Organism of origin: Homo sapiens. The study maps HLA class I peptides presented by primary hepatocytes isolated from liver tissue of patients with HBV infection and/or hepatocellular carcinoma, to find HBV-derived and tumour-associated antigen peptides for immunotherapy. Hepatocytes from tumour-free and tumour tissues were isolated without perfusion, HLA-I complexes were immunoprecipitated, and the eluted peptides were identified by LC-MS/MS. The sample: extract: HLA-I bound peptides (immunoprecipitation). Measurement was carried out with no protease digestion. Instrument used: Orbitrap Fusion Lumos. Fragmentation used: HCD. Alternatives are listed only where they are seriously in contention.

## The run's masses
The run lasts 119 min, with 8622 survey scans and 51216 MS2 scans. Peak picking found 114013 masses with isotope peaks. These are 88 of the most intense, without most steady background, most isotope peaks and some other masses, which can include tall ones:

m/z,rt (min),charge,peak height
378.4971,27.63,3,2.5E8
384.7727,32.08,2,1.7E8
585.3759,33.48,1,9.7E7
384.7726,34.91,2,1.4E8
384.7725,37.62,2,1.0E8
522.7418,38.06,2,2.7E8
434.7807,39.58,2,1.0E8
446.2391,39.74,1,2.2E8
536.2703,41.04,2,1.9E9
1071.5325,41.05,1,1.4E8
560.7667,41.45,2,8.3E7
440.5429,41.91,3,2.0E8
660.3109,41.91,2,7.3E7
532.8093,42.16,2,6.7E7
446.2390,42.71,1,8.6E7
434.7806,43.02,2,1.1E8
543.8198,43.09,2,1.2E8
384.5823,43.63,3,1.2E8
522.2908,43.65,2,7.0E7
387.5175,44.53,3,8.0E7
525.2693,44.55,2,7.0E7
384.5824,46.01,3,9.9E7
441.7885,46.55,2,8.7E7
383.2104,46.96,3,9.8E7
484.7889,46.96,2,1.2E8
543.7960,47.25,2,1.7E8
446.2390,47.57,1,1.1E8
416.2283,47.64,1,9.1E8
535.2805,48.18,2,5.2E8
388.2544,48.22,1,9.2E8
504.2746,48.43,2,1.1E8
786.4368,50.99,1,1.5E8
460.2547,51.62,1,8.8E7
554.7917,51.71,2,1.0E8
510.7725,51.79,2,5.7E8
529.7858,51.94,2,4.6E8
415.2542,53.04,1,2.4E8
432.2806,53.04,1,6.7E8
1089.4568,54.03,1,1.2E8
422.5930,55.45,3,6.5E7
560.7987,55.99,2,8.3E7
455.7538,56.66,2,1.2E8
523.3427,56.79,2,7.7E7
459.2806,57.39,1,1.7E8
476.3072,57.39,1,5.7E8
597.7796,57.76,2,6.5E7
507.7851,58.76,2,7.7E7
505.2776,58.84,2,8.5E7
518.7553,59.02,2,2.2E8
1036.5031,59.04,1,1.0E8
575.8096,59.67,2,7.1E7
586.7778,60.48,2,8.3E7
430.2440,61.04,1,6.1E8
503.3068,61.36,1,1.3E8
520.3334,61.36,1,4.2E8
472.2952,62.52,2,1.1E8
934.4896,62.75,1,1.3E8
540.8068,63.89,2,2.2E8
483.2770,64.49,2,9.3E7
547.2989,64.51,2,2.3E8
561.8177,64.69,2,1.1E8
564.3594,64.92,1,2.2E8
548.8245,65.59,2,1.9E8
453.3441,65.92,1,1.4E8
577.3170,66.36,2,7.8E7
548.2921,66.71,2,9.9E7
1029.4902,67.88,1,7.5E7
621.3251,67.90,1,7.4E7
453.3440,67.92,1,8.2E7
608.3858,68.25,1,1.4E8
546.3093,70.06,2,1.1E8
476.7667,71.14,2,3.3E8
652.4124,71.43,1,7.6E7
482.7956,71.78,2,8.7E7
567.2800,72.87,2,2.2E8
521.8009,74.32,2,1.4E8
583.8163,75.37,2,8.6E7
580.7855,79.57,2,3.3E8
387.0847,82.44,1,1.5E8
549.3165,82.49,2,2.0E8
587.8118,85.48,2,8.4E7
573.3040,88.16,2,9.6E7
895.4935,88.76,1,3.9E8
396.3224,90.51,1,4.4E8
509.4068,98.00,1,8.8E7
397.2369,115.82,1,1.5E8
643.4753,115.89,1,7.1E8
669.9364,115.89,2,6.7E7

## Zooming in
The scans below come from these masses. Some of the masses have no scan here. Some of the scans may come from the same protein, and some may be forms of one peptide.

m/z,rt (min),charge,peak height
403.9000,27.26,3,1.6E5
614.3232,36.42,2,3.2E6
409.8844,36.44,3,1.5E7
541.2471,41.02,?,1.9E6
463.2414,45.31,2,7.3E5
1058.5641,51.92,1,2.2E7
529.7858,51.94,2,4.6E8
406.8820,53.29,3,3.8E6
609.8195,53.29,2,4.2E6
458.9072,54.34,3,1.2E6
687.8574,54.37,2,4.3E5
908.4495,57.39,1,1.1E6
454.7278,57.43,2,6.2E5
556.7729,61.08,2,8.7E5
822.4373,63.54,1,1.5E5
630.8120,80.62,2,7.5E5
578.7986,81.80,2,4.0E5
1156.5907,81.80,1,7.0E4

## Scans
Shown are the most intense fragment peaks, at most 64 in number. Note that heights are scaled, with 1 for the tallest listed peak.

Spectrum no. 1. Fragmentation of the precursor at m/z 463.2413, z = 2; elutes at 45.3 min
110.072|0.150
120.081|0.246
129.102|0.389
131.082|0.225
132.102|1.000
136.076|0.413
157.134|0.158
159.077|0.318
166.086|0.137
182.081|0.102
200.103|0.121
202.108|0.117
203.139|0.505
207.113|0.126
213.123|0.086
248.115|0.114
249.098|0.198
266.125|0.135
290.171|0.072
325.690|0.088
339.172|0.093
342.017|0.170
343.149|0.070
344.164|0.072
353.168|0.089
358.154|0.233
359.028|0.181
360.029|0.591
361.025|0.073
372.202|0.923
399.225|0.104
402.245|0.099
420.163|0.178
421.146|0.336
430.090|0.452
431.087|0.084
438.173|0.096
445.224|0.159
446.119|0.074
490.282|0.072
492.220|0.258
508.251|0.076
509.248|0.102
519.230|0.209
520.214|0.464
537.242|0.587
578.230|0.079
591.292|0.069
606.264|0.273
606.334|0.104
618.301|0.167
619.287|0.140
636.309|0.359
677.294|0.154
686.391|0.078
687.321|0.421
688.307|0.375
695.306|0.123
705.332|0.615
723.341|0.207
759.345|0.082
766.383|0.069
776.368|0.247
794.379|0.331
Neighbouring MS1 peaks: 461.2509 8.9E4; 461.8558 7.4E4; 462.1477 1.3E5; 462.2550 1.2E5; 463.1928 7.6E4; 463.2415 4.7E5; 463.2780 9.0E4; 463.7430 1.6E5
Best hit: QHGDVVSAI, 0.99
What each peak is:
110.072,imm H
131.082,internal SA-CO
132.102,y1+
159.077,internal SA
203.139,y2+
248.115,b2-H2O+
249.098,b2-NH3+
266.125,b2+
290.171,y3+
353.168,b7-H2O++
420.163,b4-H2O+
421.146,b4-NH3+
438.173,b4+
509.248,a5+
519.230,b5-H2O+
520.214,b5-NH3+
537.242,b5+
618.301,b6-H2O+
619.287,b6-NH3+
636.309,b6+
705.332,b7-H2O+
723.341,b7+
766.383,a8+
776.368,b8-H2O+
794.379,b8+

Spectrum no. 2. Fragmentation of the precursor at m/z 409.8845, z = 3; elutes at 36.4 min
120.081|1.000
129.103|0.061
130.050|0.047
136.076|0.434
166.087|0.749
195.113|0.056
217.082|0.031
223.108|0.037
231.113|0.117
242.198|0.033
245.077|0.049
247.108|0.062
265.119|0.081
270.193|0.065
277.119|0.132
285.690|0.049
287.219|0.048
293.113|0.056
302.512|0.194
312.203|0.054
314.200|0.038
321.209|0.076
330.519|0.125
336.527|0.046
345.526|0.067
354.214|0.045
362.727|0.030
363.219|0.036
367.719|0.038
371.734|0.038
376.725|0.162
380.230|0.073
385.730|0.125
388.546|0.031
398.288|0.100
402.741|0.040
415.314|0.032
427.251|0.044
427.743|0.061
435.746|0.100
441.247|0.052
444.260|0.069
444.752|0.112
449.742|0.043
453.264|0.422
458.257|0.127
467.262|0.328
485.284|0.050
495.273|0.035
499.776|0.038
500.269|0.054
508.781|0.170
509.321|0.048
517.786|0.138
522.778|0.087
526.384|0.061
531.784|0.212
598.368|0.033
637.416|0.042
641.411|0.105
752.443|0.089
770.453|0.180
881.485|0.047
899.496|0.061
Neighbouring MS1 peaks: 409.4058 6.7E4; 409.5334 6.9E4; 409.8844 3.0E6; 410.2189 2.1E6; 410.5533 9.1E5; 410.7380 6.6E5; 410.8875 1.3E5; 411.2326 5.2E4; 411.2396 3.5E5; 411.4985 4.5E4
Best hit: RLKKDEYEF, 0.99
What each peak is:
120.081,imm F
136.076,imm Y
166.087,y1+
217.082,internal DE-CO
242.198,a2+
245.077,internal DE
265.119,internal EY-CO
270.193,b2+
277.119,y2-H2O+
293.113,internal EY
312.203,b5-H2O++
321.209,b5++
376.725,b6-H2O++
385.730,b6++
398.288,b3+
458.257,b7-H2O++
467.262,b7++
522.778,b8-H2O++
526.384,b4+
531.784,b8++
641.411,b5+
752.443,b6-H2O+
770.453,b6+

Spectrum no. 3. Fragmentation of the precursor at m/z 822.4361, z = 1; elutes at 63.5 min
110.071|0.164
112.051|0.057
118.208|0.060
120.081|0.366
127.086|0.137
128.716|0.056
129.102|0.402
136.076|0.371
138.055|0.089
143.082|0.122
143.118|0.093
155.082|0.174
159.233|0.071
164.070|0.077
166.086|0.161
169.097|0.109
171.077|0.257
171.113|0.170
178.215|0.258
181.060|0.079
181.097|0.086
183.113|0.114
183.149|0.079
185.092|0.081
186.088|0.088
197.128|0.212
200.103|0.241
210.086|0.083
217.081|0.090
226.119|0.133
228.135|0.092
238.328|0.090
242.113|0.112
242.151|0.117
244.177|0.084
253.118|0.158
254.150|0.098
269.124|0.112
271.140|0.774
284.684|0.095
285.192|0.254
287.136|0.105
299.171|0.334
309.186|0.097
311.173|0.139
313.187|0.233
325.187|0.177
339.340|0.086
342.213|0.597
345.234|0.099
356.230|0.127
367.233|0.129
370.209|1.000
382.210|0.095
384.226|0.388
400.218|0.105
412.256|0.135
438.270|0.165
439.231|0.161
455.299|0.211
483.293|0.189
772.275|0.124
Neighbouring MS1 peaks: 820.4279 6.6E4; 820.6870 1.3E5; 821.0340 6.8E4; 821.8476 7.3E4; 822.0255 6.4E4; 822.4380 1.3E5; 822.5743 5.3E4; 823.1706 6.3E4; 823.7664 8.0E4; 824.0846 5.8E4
Best hit: AVAGAISSF, 0.90; else IQGALSAY, 0.05
The fragments do not clearly separate these candidates.
What each peak is (top candidate):
120.081,imm F
143.118,a2+
166.086,y1+
171.113,b2+
200.103,internal AGA
228.135,internal VAG
242.151,b3+
253.118,y2+
299.171,b4+
313.187,internal AGAI
342.213,a5+
370.209,b5+
455.299,a6+
483.293,b6+

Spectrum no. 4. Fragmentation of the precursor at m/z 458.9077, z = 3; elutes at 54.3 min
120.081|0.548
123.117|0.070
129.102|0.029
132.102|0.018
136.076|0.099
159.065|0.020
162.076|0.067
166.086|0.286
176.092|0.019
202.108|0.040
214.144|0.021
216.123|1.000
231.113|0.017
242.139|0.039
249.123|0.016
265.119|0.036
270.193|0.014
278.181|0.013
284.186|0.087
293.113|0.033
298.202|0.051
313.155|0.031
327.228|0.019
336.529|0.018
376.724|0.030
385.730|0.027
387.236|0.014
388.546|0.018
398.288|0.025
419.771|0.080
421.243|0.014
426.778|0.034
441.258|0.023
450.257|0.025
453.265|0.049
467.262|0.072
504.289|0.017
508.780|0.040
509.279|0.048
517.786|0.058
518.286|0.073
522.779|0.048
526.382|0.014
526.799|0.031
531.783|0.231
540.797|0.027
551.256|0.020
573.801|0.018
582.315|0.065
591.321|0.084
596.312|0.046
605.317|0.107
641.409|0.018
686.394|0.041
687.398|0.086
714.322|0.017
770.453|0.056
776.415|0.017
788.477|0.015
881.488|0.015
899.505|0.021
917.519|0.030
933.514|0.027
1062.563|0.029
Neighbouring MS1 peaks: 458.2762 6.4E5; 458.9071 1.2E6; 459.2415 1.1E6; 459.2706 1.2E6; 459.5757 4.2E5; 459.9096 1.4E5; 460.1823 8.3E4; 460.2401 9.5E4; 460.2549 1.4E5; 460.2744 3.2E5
Compared with scan 2, the neutral mass is about 147.07 Da heavier. Shared peaks include that scan's b3+, b4+, b5+, b6+, b6++, b7++, b8++ and y1+.
Best hit: RLKKDEYEFF, 0.99
What each peak is:
120.081,imm F
136.076,imm Y
166.086,y1+
270.193,b2+
313.155,y2+
376.724,b6-H2O++
385.730,b6++
398.288,b3+
467.262,b7++
522.779,b8-H2O++
526.382,b4+
531.783,b8++
596.312,b9-H2O++
605.317,b9++
641.409,b5+
770.453,b6+
933.514,b7+
1062.563,b8+

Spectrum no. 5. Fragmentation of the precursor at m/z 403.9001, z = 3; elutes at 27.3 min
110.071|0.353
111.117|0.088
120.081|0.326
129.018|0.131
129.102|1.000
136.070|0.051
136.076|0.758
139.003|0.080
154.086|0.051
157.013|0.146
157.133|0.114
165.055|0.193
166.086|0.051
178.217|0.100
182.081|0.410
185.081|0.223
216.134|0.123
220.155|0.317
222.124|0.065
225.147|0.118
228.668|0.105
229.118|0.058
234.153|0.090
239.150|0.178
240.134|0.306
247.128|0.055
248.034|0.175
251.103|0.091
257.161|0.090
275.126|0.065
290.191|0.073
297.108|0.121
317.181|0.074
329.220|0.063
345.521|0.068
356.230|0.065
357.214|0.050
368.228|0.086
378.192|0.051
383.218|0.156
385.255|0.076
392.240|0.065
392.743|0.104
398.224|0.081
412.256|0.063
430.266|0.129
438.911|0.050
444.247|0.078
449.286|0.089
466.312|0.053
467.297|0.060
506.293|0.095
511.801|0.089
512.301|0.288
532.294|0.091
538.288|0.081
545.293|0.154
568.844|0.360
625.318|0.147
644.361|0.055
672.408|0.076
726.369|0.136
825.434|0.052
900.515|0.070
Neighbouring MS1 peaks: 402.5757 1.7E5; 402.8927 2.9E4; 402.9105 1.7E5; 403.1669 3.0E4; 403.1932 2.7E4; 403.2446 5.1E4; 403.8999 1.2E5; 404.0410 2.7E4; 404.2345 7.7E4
Best hit: KQKVTSKIDY, 0.99
What each peak is:
120.081,b2-H2O++
136.076,imm Y
182.081,y1+
234.153,b4-NH3++
239.150,b2-H2O+
240.134,b2-NH3+
257.161,b2+
297.108,y2+
317.181,internal TSK
329.220,internal KVT
356.230,internal QKV
357.214,internal KID
368.228,b3-NH3+
385.255,b3+
392.240,b7-NH3++
398.224,precursor-NH3+++
430.266,internal TSKI
444.247,internal SKID
466.312,b4-H2O+
467.297,b4-NH3+
506.293,b9-NH3++
532.294,y9-H2O++
538.288,y4+
625.318,y5+
672.408,b6+
726.369,y6+
825.434,y7+

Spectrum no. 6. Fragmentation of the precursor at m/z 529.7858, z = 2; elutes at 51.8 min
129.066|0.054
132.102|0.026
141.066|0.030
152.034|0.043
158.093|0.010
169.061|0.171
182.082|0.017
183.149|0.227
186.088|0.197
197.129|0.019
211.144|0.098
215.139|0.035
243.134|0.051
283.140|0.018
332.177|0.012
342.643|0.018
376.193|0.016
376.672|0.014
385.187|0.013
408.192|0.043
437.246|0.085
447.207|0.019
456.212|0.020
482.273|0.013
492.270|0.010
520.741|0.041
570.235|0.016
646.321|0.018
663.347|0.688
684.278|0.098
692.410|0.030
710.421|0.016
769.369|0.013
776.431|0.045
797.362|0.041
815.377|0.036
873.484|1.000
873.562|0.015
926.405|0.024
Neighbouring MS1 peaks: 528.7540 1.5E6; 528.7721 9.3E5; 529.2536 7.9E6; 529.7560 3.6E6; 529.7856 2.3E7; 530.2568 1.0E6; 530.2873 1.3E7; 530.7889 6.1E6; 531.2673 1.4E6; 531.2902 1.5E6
Best hit: GQPIPRVEY, 0.99
What each peak is:
158.093,a2+
169.061,b2-NH3+
182.082,y1+
183.149,internal PI-CO
186.088,b2+
211.144,internal PI
283.140,b3+
332.177,y5++
437.246,y7++
482.273,internal PRVE
492.270,y8-H2O++
646.321,y5-NH3+
663.347,y5+
692.410,internal PIPRVE
776.431,y6+
873.484,y7+
Likely interfering peptide: IHDGM[Oxidation]NLEL (2+), giving y1+ 132.102, b5+ 570.235, b6+ 684.278, b7+ 797.362, b8+ 926.405

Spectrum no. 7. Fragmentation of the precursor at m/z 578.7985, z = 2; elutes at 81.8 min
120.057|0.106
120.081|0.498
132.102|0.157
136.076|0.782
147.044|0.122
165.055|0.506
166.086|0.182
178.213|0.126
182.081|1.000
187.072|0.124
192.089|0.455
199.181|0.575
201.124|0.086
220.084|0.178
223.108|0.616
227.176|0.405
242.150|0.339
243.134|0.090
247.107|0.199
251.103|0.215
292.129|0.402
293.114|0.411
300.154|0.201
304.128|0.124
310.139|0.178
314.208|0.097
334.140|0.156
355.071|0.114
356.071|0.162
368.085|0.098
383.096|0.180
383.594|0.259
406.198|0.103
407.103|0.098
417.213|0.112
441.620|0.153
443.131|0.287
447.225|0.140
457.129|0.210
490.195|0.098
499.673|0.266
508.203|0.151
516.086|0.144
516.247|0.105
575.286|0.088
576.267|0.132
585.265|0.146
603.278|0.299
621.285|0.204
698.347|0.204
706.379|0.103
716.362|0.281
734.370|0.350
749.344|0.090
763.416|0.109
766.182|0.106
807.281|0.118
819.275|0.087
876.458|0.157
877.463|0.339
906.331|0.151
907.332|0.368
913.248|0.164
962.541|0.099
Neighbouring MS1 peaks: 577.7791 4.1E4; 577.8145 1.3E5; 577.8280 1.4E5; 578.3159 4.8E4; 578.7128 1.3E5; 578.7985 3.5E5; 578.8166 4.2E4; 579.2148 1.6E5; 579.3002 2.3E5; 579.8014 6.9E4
Best hit: LLSSFGELQY, 0.95
What each peak is:
120.081,imm F
136.076,imm Y
182.081,y1+
199.181,a2+
227.176,b2+
292.129,y2-H2O+
293.114,y2-NH3+
300.154,internal GEL
310.139,y2+
314.208,b3+
334.140,internal FGE
406.198,y3-NH3+
447.225,internal FGEL
706.379,a7+
716.362,b7-H2O+
734.370,b7+

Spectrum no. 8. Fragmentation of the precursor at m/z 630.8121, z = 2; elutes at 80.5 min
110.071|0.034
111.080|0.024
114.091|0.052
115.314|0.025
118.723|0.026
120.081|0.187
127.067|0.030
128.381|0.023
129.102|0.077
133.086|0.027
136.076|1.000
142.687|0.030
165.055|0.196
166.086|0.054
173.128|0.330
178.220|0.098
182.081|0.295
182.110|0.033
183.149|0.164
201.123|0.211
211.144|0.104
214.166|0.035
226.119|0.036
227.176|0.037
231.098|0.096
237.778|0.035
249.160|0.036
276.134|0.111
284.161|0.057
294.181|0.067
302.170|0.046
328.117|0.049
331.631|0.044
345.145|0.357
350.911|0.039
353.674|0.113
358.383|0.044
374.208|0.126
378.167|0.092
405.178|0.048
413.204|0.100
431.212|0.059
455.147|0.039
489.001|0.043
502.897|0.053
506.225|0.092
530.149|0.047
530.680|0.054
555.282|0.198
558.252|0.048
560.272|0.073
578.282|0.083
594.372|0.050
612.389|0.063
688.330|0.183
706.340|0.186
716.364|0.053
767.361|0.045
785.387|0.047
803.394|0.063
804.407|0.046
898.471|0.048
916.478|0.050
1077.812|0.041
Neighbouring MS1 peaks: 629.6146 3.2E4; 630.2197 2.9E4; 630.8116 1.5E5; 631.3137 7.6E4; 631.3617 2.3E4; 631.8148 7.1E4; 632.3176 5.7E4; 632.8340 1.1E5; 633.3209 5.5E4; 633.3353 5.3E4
Best hit: TVTEFQPLYY, 0.99
What each peak is:
120.081,imm F
136.076,imm Y
173.128,a2+
182.081,y1+
183.149,internal PL-CO
201.123,b2+
211.144,internal PL
226.119,internal QP
231.098,internal TE
276.134,internal FQ
284.161,b3-H2O+
302.170,b3+
345.145,y2+
374.208,internal PLY
378.167,internal TEF
405.178,internal EFQ
413.204,b4-H2O+
431.212,b4+
506.225,internal TEFQ
555.282,y4+
560.272,b5-H2O+
578.282,b5+
688.330,b6-H2O+
706.340,b6+
785.387,b7-H2O+
803.394,b7+
898.471,b8-H2O+
916.478,b8+

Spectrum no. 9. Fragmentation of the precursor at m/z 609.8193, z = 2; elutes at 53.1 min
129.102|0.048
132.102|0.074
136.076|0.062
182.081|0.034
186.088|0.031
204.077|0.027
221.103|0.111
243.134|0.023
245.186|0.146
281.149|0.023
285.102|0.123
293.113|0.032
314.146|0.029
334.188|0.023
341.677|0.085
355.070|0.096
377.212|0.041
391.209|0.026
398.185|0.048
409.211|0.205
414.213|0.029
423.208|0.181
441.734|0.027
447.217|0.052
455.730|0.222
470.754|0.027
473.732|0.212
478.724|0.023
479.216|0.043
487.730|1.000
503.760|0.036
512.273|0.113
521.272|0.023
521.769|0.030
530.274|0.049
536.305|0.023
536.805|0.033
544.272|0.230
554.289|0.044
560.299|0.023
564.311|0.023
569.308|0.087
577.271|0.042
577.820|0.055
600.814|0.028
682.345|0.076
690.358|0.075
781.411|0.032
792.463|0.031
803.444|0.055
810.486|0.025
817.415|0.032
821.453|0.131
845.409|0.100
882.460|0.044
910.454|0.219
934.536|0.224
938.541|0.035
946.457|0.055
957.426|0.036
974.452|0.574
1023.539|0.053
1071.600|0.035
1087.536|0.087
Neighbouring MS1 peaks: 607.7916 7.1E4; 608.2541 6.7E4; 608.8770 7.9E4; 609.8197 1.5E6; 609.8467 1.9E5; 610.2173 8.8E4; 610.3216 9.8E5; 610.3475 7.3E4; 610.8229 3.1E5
Best hit: M[Oxidation]HLRQYELL, 0.99
What each peak is:
132.102,y1+
136.076,imm Y
221.103,b2-CH4SO+
243.134,internal EL
245.186,y2+
285.102,b2+
293.113,internal YE
334.188,b3-CH4SO+
341.677,b5++
398.185,b3+
423.208,b6++
478.724,b7-H2O++
479.216,b7-NH3++
487.730,b7++
536.305,y8++
544.272,b8++
554.289,b4+
577.271,internal RQYE
577.820,precursor-CH4SO++
600.814,precursor-H2O++
682.345,b5+
781.411,b6-CH4SO+
803.444,y6-H2O+
817.415,a6+
821.453,y6+
845.409,b6+
910.454,b7-CH4SO+
934.536,y7+
946.457,a7+
957.426,b7-NH3+
974.452,b7+
1023.539,b8-CH4SO+
1071.600,y8+
1087.536,b8+

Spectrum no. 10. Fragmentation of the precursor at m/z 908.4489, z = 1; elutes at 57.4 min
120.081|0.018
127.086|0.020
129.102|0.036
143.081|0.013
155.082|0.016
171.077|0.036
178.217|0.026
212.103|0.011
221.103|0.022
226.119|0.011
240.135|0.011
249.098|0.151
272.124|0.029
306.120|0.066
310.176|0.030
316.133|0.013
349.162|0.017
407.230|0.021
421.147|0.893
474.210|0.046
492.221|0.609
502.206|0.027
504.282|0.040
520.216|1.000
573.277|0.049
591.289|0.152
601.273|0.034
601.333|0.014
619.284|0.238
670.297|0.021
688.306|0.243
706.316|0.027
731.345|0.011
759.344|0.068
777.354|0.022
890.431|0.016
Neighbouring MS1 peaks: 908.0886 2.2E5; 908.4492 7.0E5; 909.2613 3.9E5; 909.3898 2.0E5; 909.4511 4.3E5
Compared with scan 1, this peptide measures about 17.03 Da lighter. Moved by the same mass: that scan's b2+ to 249.098, b4+ to 421.147, b5+ to 520.216, b6+ to 619.284, b7+ to 706.316.
Best hit: [Gln->pyro-Glu]-QHGDVVSAI, 0.99
What each peak is:
221.103,a2+
249.098,b2+
272.124,internal GDV
306.120,b3+
421.147,b4+
492.221,a5+
502.206,b5-H2O+
520.216,b5+
591.289,a6+
601.273,b6-H2O+
619.284,b6+
688.306,b7-H2O+
706.316,b7+
759.344,b8-H2O+
777.354,b8+
890.431,precursor-H2O+

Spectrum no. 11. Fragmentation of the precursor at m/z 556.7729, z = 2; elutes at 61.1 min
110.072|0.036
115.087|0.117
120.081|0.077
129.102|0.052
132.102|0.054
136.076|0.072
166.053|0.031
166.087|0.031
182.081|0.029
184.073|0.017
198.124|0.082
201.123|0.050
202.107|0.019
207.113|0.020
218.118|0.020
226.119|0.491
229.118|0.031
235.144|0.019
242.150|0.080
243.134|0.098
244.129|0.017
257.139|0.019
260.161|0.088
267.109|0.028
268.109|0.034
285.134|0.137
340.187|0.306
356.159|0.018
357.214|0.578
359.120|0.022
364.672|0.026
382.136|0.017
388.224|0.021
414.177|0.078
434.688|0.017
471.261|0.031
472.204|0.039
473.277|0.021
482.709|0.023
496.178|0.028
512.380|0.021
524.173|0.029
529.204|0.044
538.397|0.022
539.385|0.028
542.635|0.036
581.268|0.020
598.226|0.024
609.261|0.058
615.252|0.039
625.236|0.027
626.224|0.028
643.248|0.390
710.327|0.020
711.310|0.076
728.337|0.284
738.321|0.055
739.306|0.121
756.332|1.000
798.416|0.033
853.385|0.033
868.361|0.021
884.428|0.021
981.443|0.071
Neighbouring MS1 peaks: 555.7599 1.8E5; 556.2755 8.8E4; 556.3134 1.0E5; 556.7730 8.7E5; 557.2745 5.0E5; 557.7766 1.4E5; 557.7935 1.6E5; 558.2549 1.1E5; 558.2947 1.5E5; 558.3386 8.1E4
Best hit: FHEDNIPQL, 0.99
What each peak is:
110.072,imm H
120.081,imm F
132.102,y1+
198.124,internal PQ-CO
226.119,internal PQ
242.150,y2-H2O+
243.134,y2-NH3+
257.139,a2+
260.161,y2+
267.109,internal HE
285.134,b2+
340.187,y3-NH3+
357.214,y3+
359.120,internal EDN
382.136,internal HED
414.177,b3+
472.204,internal EDNI
482.709,b8-NH3++
496.178,internal HEDN
529.204,b4+
615.252,a5+
625.236,b5-H2O+
626.224,b5-NH3+
643.248,b5+
728.337,a6+
738.321,b6-H2O+
739.306,b6-NH3+
756.332,b6+
853.385,b7+
981.443,b8+

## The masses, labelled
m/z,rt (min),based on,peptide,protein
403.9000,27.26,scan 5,KQKVTSKIDY,DOCK2
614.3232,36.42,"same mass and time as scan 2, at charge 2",RLKKDEYEF,PAH
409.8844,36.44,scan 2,RLKKDEYEF,PAH
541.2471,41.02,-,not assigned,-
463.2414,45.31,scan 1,QHGDVVSAI,NHERF1
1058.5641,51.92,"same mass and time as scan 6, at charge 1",GQPIPRVEY,PAH (or a close relative)
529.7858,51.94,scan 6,GQPIPRVEY,PAH (or a close relative)
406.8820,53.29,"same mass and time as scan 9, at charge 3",M[Oxidation]HLRQYELL,GNAS
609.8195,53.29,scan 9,M[Oxidation]HLRQYELL,GNAS
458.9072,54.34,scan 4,RLKKDEYEFF,PAH
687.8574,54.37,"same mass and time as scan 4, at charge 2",RLKKDEYEFF,PAH
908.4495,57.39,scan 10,[Gln->pyro-Glu]-QHGDVVSAI,NHERF1
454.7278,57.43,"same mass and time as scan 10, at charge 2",[Gln->pyro-Glu]-QHGDVVSAI,NHERF1
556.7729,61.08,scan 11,FHEDNIPQL,PAH
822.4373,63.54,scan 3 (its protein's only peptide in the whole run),AVAGAISSF,CD99 (rests on one peptide)
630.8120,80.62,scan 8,TVTEFQPLYY,PAH
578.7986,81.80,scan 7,LLSSFGELQY,PAH
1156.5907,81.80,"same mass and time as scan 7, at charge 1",LLSSFGELQY,PAH

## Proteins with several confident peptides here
- Scans 2, 4, 6, 7, 8 and 11: 6 peptides of Phenylalanine-4-hydroxylase (PAH, P00439). These scans cover residues 71-80, 171-179, 219-227, 347-356 and 378-387 of its 452 residues. 1 of the peptides could also come from a close relative.